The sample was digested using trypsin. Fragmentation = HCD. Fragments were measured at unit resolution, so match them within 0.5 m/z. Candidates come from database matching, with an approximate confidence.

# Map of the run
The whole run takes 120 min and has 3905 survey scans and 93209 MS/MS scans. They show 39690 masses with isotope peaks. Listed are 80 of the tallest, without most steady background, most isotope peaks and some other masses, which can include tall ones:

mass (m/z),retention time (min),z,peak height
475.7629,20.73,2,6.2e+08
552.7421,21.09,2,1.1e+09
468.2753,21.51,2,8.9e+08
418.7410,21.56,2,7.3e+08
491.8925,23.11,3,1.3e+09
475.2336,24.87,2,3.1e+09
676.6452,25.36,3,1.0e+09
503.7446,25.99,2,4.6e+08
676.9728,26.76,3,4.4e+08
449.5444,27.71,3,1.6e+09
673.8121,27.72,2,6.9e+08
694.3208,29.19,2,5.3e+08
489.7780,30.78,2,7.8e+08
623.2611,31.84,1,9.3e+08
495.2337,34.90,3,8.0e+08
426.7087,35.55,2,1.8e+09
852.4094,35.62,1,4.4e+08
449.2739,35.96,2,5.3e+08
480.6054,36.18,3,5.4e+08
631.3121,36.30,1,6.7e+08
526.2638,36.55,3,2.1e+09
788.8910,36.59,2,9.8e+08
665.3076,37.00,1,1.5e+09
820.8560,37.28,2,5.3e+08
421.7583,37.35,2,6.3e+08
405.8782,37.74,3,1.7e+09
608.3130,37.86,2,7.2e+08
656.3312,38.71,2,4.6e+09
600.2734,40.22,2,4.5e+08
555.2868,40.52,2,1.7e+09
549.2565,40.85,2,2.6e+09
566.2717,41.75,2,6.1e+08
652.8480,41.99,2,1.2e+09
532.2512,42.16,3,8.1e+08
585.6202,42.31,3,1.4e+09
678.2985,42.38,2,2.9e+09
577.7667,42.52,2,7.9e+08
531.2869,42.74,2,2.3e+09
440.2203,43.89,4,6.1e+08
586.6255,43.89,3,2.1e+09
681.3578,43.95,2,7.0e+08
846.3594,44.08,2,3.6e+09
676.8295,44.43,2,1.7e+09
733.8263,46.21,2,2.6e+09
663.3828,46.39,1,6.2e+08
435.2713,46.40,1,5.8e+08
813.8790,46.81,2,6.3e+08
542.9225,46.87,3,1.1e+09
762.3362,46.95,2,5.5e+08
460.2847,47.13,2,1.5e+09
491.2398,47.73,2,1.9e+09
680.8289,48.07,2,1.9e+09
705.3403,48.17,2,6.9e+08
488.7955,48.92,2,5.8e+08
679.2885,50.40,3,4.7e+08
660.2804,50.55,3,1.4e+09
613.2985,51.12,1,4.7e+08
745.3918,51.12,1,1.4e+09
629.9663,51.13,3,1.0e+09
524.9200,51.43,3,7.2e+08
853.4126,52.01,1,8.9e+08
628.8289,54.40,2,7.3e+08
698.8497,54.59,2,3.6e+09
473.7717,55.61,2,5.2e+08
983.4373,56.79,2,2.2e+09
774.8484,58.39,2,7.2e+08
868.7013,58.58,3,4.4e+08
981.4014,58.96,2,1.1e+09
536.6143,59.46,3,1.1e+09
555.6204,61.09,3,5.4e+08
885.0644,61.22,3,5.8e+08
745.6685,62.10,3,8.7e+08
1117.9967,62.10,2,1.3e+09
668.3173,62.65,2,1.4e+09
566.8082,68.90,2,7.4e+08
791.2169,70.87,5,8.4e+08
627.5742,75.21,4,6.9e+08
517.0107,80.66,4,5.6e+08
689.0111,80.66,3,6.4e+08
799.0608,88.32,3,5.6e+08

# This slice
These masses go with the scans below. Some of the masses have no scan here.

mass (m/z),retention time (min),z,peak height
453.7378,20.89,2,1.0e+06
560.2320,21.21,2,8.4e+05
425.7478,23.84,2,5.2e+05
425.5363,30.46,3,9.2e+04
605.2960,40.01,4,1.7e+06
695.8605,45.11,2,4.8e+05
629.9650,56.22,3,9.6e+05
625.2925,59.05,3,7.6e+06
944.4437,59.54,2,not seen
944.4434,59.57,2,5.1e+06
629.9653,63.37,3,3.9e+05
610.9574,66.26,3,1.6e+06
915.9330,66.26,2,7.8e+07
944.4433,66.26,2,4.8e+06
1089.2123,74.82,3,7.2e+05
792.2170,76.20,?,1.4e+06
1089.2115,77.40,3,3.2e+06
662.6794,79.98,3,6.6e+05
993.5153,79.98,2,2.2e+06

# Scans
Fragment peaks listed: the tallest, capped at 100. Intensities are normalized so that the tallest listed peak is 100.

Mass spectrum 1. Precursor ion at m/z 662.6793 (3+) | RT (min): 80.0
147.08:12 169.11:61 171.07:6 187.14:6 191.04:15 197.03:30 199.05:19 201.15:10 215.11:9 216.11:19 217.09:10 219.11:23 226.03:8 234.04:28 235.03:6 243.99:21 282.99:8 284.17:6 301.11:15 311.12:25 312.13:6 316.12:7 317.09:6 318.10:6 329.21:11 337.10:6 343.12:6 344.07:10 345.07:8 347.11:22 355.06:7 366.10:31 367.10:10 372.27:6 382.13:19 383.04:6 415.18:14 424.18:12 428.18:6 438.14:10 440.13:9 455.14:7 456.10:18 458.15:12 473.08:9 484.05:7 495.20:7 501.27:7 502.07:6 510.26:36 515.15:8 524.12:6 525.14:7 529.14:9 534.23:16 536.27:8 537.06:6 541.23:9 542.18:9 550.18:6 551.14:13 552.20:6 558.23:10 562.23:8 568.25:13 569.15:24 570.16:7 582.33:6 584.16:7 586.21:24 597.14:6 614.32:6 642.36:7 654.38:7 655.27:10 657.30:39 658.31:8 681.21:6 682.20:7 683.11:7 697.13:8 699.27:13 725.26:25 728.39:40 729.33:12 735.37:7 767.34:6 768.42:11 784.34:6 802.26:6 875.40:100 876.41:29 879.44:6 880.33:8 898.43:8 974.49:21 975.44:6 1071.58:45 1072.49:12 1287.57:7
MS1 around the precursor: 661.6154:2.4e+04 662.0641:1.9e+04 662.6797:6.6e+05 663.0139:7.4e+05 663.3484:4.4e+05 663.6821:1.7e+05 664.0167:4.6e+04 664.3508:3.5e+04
Candidates, best first: {"LTNEGAISEPVFAFYLSK": "firm, 99%"}
Assignments: 147.08 (y1) | 187.14 (a2) | 197.03 (b2-H2O) | 215.11 (b2) | 216.11 (y2-H2O) | 234.04 (y2) | 301.11 (a3) | 311.12 (b3-H2O) | 347.11 (y3) | 438.14 (y7^2+) | 440.13 (b4-H2O) | 458.15 (b4) | 510.26 (y4) | 515.15 (b5) | 536.27 (y9^2+) | 558.23 (a6) | 568.25 (b6-H2O) | 569.15 (b6-NH3) | 570.16 (b6-NH3 isotope) | 586.21 (b6) | 657.30 (y5) | 658.31 (y5 isotope) | 681.21 (b7-H2O) | 699.27 (b7) | 728.39 (y6) | 729.33 (y6 isotope) | 768.42 (b8-H2O) | 875.40 (y7) | 876.41 (y7 isotope) | 974.49 (y8) | 975.44 (y8 isotope) | 1071.58 (y9) | 1072.49 (y9 isotope) | 1287.57 (y11)

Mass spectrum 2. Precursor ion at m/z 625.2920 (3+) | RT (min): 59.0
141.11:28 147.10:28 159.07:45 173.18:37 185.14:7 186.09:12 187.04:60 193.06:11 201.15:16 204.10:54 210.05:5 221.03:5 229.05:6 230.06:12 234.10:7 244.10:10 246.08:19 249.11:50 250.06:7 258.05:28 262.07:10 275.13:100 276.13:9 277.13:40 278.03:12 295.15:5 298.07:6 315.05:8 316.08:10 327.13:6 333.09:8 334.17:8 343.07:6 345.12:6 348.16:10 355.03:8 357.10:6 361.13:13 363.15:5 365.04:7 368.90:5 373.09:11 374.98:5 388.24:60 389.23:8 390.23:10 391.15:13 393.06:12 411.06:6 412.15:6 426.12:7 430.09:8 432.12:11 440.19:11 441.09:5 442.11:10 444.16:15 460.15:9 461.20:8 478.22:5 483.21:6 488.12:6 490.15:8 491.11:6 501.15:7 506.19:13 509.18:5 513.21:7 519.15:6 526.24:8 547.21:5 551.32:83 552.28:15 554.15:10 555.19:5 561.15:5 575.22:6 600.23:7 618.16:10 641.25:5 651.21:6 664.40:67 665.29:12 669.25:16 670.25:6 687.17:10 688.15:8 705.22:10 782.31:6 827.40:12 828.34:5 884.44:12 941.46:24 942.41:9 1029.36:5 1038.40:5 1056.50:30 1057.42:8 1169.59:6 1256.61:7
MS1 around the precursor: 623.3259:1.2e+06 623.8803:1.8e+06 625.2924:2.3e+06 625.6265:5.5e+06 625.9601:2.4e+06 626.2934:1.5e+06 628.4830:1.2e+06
Candidates, best first: unassigned

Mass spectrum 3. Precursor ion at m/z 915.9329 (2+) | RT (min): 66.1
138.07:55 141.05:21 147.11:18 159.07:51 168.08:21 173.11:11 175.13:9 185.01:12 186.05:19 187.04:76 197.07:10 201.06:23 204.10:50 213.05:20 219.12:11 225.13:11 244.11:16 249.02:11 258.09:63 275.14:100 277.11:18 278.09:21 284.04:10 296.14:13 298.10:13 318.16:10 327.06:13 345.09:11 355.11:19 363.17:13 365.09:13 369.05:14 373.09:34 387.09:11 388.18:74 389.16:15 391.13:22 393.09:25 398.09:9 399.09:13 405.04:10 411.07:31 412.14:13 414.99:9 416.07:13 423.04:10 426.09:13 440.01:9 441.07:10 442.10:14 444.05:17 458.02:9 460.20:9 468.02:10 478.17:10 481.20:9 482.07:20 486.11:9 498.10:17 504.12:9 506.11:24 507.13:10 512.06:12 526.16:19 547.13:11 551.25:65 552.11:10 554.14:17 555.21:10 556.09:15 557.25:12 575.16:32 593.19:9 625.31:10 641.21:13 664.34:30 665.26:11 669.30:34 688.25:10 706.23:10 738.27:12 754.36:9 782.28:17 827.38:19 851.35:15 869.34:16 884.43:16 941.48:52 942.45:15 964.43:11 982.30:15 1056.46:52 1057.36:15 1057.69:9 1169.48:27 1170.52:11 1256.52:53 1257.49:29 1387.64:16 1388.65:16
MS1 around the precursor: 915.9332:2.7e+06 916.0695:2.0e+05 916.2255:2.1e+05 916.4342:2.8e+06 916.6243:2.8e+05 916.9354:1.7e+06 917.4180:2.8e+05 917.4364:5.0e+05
Candidates, best first: {"GEADAMSLDGGYLYIAGK": "firm, 99%"}
Assignments: 147.11 (y1) | 159.07 (a2) | 186.05 (y2-H2O) | 187.04 (b2) | 204.10 (y2) | 258.09 (b3) | 275.14 (y3) | 345.09 (a4) | 355.11 (b4-H2O) | 373.09 (b4) | 388.18 (y4) | 389.16 (y4 isotope) | 416.07 (a5) | 426.09 (b5-H2O) | 444.05 (b5) | 547.13 (a6) | 551.25 (y5) | 552.11 (y5 isotope) | 575.16 (b6) | 664.34 (y6) | 665.26 (y6 isotope) | 827.38 (y7) | 884.43 (y8) | 941.48 (y9) | 942.45 (y9 isotope) | 1056.46 (y10) | 1057.36 (y10 isotope) | 1169.48 (y11) | 1170.52 (y11 isotope) | 1256.52 (y12) | 1257.49 (y12 isotope) | 1387.64 (y13) | 1388.65 (y13 isotope)

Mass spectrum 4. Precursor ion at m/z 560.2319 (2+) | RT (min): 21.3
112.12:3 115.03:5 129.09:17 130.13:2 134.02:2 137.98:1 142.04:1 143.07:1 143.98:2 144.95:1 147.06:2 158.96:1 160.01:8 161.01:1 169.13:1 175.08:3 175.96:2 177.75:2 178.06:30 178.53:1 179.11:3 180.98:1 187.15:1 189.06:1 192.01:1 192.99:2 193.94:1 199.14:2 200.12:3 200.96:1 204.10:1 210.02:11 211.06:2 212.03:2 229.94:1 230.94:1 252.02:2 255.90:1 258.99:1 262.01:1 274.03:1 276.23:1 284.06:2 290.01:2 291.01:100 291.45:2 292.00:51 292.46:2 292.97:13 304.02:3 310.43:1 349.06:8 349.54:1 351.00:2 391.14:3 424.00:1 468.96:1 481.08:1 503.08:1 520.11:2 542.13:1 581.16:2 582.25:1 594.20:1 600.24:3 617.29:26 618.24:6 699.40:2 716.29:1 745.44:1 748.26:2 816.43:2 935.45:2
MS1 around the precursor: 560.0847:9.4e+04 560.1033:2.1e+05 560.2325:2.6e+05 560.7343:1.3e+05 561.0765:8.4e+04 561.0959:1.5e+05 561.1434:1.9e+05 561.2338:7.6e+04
Candidates, best first: {"C(pyrocam)C(cam)AKPESER": "fair, 75%"}
Assignments: 175.08 (y1) | 304.02 (b2) | 391.14 (y3) | 617.29 (y5) | 618.24 (y5 isotope)

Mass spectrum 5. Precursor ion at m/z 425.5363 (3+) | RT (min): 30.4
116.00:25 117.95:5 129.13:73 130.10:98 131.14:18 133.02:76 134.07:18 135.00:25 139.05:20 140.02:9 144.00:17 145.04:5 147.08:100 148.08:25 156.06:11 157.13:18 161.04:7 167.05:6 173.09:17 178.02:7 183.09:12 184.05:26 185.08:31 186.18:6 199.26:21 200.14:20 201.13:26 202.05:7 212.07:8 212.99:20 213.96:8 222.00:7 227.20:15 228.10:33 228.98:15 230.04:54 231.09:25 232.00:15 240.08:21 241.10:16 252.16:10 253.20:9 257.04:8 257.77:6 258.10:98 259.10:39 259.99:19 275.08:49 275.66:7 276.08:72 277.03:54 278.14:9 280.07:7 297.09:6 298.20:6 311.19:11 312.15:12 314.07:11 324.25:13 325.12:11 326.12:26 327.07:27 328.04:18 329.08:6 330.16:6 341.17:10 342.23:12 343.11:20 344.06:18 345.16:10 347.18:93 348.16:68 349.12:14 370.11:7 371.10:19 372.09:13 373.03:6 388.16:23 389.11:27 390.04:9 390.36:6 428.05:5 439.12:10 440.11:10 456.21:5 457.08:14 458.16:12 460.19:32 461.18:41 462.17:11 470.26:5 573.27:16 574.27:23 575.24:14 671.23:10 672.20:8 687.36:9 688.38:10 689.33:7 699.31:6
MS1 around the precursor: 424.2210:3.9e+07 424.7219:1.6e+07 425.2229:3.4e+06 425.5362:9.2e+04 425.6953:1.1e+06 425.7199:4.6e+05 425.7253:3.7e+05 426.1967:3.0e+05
Candidates, best first: {"EEPMNVDLAEK": "good, 90%"}
Assignments: 129.13 (y1-H2O) | 130.10 (y1-NH3 or b2^2+) | 147.08 (y1) | 276.08 (y2) | 347.18 (y3) | 460.19 (y4 or y8^2+) | 573.27 (y10^2+)

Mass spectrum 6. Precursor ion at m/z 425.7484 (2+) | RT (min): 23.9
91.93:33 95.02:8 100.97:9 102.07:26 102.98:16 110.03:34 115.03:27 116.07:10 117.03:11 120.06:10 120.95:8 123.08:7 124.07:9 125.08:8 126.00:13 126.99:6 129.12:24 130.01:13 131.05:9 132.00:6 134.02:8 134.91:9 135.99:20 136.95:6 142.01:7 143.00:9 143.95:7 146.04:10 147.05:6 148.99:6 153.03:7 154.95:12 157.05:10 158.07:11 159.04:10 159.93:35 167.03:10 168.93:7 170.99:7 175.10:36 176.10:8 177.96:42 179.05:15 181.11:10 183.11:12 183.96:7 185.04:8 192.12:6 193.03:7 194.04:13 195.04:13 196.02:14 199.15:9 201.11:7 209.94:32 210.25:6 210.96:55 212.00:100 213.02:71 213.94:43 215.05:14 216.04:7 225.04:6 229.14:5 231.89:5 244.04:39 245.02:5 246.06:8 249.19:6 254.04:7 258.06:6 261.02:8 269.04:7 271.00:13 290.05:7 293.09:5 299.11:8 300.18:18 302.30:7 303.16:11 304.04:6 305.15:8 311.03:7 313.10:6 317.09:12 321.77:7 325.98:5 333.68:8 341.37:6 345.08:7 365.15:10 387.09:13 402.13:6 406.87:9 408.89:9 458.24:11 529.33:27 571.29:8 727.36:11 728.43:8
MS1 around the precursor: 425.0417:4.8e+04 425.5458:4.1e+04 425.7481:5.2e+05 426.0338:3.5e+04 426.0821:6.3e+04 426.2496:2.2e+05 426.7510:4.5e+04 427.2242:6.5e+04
Candidates, best first: {"PSHAIVAR": "fair, 80%"}
Assignments: 110.03 (immonium H) | 157.05 (a2 or y1-H2O) | 158.07 (y1-NH3) | 167.03 (b2-H2O) | 175.10 (y1) | 185.04 (b2) | 229.14 (y2-NH3) | 246.06 (y2) | 345.08 (y3) | 458.24 (y4) | 529.33 (y5)

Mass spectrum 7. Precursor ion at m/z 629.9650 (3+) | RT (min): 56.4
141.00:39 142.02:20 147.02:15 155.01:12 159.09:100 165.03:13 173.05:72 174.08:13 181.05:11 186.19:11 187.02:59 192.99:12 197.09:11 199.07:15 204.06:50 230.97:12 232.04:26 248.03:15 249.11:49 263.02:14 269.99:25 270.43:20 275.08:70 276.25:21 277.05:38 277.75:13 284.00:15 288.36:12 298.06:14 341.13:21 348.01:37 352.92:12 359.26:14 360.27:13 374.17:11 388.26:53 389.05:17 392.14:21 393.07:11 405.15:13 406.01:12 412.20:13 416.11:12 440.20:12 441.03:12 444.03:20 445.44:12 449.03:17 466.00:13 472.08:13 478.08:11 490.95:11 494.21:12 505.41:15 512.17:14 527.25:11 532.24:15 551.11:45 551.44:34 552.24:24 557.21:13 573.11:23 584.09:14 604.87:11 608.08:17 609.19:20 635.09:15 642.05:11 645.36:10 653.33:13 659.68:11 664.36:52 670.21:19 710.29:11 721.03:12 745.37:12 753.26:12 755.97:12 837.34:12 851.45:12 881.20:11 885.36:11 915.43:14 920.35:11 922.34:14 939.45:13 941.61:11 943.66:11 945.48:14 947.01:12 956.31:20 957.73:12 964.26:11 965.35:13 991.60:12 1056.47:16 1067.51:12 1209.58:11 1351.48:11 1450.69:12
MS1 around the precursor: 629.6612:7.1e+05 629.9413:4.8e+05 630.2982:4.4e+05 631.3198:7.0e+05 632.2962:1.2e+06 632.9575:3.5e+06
Candidates, best first: {"GEADAM(cam)SLDGGYLYIAGK": "tentative, 45%", "GEADAMSLD(cam)GGYLYIAGK": "speculative, 15%"}
The doubt is over which residue is modified.
Assignments (best match): 147.02 (y1) | 159.09 (a2) | 187.02 (b2) | 204.06 (y2) | 275.08 (y3) | 388.26 (y4) | 416.11 (a5) | 444.03 (b5) | 551.11 (y5) | 664.36 (y6) | 851.45 (y16^2+) | 1056.47 (y10)

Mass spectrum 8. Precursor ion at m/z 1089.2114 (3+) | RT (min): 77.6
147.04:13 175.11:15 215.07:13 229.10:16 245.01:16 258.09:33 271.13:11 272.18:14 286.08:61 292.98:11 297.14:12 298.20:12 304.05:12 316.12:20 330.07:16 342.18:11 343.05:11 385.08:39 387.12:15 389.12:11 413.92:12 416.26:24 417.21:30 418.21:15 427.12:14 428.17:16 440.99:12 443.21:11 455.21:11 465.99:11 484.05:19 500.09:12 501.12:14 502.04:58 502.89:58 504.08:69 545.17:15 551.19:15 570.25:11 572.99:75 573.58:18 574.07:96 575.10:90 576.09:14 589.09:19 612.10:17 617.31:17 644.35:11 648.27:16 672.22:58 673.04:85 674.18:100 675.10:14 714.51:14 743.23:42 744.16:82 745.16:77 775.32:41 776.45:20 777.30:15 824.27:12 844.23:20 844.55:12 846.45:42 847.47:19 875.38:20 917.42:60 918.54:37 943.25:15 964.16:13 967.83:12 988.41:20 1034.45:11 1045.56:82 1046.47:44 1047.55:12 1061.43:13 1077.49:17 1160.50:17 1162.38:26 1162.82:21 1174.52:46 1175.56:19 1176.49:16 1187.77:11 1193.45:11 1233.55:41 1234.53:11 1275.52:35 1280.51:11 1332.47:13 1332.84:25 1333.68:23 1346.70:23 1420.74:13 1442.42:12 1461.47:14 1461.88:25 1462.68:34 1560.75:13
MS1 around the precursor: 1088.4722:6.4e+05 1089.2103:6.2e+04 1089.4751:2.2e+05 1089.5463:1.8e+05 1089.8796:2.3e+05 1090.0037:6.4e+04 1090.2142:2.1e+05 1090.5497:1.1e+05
Candidates, best first: not identified

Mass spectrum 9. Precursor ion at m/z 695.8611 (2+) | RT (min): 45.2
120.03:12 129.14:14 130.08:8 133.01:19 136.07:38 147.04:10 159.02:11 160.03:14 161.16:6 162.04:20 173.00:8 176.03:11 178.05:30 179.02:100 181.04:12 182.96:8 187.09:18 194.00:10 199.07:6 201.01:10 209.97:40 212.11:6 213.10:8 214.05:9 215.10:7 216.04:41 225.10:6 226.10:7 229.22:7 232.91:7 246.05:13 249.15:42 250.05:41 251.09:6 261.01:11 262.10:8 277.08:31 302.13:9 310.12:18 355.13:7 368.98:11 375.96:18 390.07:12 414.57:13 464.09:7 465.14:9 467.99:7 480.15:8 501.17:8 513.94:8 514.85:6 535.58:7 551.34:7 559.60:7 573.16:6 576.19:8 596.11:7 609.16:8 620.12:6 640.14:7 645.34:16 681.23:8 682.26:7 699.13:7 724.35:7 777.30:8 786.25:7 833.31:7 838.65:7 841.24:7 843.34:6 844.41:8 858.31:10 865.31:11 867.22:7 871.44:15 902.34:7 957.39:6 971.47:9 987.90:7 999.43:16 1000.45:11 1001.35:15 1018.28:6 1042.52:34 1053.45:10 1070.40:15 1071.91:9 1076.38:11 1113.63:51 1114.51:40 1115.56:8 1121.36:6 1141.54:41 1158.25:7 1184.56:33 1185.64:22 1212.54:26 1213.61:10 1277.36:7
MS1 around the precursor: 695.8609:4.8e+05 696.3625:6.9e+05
Candidates, best first: {"LYLVRPEQAAAC(cam)": "firm, 99%"}
Assignments: 136.07 (immonium Y) | 179.02 (y1) | 249.15 (a2) | 250.05 (y2) | 277.08 (b2) | 390.07 (b3) | 501.17 (y9^2+) | 645.34 (b5) | 724.35 (b6-H2O) | 871.44 (b7) | 902.34 (y8) | 971.47 (a8) | 999.43 (b8) | 1000.45 (b8 isotope) | 1001.35 (y9) | 1053.45 (b9-NH3) | 1070.40 (b9) | 1114.51 (y10) | 1115.56 (y10 isotope) | 1141.54 (b10) | 1212.54 (b11) | 1213.61 (b11 isotope)

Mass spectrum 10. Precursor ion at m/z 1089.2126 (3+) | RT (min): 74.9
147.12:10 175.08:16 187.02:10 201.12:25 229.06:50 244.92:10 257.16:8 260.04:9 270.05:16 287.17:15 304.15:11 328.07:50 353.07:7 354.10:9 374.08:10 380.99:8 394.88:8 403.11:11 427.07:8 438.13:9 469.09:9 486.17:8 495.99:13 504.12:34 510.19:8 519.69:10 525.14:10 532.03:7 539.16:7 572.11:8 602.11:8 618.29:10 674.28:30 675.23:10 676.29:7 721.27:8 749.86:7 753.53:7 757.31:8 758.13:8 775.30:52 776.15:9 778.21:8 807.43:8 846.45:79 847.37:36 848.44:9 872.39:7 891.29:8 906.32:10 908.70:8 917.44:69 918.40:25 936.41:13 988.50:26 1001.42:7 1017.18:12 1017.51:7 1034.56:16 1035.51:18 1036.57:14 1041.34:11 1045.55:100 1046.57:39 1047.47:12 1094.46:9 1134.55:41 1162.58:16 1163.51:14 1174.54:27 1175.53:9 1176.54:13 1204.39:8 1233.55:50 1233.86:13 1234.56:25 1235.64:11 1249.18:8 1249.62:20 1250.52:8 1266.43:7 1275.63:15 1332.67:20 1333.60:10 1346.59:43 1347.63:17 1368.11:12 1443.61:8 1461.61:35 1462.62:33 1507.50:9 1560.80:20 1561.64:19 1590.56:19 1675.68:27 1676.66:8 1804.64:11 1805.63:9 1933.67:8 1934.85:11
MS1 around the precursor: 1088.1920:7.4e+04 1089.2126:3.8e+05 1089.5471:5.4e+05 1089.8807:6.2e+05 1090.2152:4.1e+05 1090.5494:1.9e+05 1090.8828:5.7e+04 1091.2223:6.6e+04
Candidates, best first: none found

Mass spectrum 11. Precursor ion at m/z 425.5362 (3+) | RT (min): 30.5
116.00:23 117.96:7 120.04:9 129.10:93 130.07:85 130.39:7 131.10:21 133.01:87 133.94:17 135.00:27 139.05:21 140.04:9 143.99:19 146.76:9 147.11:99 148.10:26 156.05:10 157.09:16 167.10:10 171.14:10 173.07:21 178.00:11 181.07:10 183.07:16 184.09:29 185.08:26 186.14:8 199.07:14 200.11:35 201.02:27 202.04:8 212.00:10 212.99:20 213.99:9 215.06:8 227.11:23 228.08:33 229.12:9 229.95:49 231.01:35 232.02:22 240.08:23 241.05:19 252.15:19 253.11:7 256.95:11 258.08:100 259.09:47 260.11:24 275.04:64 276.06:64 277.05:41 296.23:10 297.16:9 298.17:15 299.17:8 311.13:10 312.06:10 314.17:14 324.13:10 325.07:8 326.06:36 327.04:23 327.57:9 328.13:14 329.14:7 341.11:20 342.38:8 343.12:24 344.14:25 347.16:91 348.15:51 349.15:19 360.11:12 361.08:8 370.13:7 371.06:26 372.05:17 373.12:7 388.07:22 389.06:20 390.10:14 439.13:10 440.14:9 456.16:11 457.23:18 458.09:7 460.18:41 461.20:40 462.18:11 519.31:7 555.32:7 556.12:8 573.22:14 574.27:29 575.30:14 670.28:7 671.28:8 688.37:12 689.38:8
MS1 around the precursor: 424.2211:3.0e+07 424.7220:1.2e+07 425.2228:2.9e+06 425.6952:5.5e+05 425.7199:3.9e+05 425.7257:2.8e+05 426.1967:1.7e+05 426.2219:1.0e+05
The same precursor as scan 5 and at about the same time. Recurring here: scan 5's y1, y2 and y3.
Candidates, best first: {"EEPMNVDLAEK": "fair, 80%", "QTC(cam)SNFFIEK via the M+1 peak": "speculative, 10%"}
Another sequence also explains some of the peaks.
Assignments (best match): 129.10 (y1-H2O) | 147.11 (y1) | 276.06 (y2) | 347.16 (y3) | 460.18 (y4 or y8^2+)

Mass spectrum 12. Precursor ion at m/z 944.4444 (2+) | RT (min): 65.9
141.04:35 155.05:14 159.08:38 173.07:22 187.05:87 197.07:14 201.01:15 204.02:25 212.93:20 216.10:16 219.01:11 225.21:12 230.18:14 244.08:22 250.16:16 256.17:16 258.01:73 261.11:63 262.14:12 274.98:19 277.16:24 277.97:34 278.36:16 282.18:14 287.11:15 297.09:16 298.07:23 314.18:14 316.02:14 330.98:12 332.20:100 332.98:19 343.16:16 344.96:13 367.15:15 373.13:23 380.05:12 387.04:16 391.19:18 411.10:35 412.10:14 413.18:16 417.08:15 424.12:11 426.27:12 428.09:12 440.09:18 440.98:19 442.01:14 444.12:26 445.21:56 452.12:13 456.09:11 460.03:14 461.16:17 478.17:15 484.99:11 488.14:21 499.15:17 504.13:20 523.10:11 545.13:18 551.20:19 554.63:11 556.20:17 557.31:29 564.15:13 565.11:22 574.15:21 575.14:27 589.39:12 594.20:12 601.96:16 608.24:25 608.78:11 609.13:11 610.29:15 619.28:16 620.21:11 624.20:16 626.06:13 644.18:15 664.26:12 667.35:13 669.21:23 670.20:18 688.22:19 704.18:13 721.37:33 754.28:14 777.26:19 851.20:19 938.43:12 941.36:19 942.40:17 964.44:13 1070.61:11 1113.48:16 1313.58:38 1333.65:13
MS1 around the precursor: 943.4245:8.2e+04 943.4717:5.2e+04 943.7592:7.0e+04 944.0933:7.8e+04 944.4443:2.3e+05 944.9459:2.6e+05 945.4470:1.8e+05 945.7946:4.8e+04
Candidates, best first: no reliable match

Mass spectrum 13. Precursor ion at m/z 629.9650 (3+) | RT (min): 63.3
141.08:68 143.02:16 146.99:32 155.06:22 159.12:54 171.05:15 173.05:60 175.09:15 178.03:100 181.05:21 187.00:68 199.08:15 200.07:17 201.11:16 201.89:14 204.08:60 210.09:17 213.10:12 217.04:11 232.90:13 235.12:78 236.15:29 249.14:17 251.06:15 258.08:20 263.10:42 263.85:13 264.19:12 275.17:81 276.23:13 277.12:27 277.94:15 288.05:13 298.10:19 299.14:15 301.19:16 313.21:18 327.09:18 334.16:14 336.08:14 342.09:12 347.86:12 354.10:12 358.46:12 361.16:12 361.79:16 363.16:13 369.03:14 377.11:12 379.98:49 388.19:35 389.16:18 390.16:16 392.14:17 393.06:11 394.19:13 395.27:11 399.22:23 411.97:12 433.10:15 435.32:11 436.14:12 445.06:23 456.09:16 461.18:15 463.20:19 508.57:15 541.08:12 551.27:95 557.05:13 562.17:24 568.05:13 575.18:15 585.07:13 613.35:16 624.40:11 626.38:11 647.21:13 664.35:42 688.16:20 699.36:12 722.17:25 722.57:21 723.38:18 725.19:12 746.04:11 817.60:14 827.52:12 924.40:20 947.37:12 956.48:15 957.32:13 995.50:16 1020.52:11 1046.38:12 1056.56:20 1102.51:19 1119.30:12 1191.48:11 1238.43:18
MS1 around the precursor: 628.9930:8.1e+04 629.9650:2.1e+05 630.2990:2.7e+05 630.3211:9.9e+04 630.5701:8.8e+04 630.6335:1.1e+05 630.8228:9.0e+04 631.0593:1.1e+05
Candidates, best first: {"GEADAM(cam)SLDGGYLYIAGK": "tentative, 40%", "GEAD(cam)AMSLDGGYLYIAGK": "speculative, 15%", "GEADAMSLD(cam)GGYLYIAGK": "speculative, 10%"}
The doubt is over which residue is modified.
Assignments (best match): 146.99 (y1) | 159.12 (a2) | 187.00 (b2) | 204.08 (y2) | 258.08 (b3) | 275.17 (y3) | 388.19 (y4) | 551.27 (y5) | 664.35 (y6) | 827.52 (y7) | 947.37 (b9) | 1056.56 (y10)

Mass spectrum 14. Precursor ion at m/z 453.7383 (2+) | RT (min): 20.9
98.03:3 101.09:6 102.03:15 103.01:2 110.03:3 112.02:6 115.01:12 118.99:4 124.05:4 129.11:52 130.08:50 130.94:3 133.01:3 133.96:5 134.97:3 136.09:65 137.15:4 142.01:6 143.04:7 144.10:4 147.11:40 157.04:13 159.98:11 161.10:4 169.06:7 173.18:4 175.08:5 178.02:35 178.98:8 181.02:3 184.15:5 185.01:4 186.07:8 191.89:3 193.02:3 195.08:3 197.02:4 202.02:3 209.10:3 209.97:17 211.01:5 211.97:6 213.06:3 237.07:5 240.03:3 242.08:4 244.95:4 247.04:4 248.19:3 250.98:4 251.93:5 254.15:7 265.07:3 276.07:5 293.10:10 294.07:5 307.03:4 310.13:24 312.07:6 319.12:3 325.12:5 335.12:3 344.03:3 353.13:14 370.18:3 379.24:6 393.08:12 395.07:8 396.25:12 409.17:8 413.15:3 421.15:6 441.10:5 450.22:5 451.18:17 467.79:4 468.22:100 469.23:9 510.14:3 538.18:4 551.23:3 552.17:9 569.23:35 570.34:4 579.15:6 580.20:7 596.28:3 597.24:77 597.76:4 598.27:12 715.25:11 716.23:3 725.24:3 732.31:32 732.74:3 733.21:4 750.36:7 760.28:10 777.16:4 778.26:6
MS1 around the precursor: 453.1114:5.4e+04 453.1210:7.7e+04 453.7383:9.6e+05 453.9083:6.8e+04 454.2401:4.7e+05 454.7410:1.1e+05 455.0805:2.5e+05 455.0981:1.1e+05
Candidates, best first: {"RPVDEYK": "firm, 99%"}
Assignments: 129.11 (a1) | 136.09 (immonium Y) | 147.11 (y1) | 237.07 (b2-NH3) | 254.15 (b2) | 293.10 (y2-NH3) | 310.13 (y2) | 353.13 (b3) | 421.15 (y3-H2O) | 450.22 (b4-H2O) | 451.18 (b4-NH3) | 468.22 (b4) | 469.23 (b4 isotope) | 580.20 (b5-NH3) | 597.24 (b5) | 750.36 (y6) | 760.28 (b6)

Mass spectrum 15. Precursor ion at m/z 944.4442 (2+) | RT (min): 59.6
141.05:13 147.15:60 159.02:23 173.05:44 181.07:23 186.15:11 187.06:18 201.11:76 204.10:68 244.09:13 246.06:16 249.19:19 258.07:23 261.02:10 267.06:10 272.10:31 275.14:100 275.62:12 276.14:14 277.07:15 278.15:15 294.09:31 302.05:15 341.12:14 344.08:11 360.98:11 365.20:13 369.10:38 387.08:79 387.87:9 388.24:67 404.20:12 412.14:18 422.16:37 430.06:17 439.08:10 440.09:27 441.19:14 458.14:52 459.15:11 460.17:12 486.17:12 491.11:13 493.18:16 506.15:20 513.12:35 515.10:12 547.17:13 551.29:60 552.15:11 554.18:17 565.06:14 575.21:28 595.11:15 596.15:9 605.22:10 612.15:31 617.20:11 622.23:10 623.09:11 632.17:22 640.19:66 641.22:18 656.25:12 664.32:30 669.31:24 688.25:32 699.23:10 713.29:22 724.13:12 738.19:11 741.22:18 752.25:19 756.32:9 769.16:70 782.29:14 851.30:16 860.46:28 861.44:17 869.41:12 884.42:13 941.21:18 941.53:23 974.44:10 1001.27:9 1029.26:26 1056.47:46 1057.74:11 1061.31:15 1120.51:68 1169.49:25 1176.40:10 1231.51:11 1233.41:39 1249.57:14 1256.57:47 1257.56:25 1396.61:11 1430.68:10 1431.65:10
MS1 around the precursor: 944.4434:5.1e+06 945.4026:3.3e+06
Candidates, best first: {"GEAD(cam)AMSLDGGYLYIAGK": "speculative, 35%", "(cam)-GEADAMSLDGGYLYIAGK": "speculative, 15%", "GE(cam)ADAMSLDGGYLYIAGK": "speculative, 10%", "GEADAM(cam)SLDGGYLYIAGK": "speculative, 10%"}
The doubt is over which residue is modified.
Assignments (best match): 147.15 (y1) | 159.02 (a2) | 187.06 (b2) | 204.10 (y2) | 258.07 (b3) | 275.14 (y3) | 388.24 (y4) | 412.14 (b4-H2O) | 430.06 (b4) | 551.29 (y5) | 552.15 (y5 isotope) | 632.17 (b6) | 664.32 (y6) | 884.42 (y8) | 941.53 (y9) | 1056.47 (y10) | 1061.31 (b11) | 1169.49 (y11) | 1256.57 (y12) | 1257.56 (y12 isotope)

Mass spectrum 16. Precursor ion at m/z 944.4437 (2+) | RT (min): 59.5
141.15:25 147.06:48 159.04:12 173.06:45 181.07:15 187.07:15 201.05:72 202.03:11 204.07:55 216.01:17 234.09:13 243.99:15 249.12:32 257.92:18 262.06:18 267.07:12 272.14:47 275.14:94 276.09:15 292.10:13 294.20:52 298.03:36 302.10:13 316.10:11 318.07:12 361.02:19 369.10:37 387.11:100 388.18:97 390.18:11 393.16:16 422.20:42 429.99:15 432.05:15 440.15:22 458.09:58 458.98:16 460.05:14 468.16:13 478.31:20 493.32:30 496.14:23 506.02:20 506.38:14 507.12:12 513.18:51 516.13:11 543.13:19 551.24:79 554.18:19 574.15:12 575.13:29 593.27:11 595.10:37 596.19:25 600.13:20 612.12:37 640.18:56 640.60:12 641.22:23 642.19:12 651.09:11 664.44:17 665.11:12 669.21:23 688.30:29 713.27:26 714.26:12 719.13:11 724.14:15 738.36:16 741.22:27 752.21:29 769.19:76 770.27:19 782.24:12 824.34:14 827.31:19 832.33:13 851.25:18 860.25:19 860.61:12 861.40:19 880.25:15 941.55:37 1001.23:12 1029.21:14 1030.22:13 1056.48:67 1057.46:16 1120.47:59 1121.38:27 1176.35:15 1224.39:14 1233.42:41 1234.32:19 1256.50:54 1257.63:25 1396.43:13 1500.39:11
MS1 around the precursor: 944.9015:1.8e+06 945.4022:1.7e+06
Candidates, best first: {"GEADAM(cam)SLDGGYLYIAGK": "speculative, 30%", "GEAD(cam)AMSLDGGYLYIAGK": "speculative, 20%", "(cam)-GEADAMSLDGGYLYIAGK": "speculative, 15%", "GE(cam)ADAMSLDGGYLYIAGK": "speculative, 5%"}
The doubt is over which residue is modified.
Assignments (best match): 147.06 (y1) | 159.04 (a2) | 187.07 (b2 or y2-NH3) | 204.07 (y2) | 257.92 (b3) | 275.14 (y3) | 551.24 (y5) | 664.44 (y6) | 719.13 (b7) | 827.31 (y7) | 832.33 (b8) | 941.55 (y9) | 1056.48 (y10) | 1057.46 (y10 isotope) | 1224.39 (b12) | 1256.50 (y12) | 1257.63 (y12 isotope)

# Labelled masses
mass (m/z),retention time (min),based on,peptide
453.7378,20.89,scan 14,RPVDEYK
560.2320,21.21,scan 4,C(pyrocam)C(cam)AKPESER (uncertain)
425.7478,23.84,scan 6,PSHAIVAR (uncertain)
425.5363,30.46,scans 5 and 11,EEPMNVDLAEK
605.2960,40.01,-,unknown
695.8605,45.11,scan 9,LYLVRPEQAAAC(cam)
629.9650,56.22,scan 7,GEADAM(cam)SLDGGYLYIAGK (only a guess)
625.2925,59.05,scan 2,unknown
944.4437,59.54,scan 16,GEADAM(cam)SLDGGYLYIAGK (only a guess)
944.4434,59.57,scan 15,GEAD(cam)AMSLDGGYLYIAGK (only a guess)
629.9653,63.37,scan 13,GEADAM(cam)SLDGGYLYIAGK (only a guess)
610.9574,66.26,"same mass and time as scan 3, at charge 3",GEADAMSLDGGYLYIAGK
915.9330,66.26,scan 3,GEADAMSLDGGYLYIAGK
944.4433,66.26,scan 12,unknown
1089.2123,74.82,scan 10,unknown
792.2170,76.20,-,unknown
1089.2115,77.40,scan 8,unknown
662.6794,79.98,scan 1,LTNEGAISEPVFAFYLSK
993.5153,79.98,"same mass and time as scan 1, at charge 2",LTNEGAISEPVFAFYLSK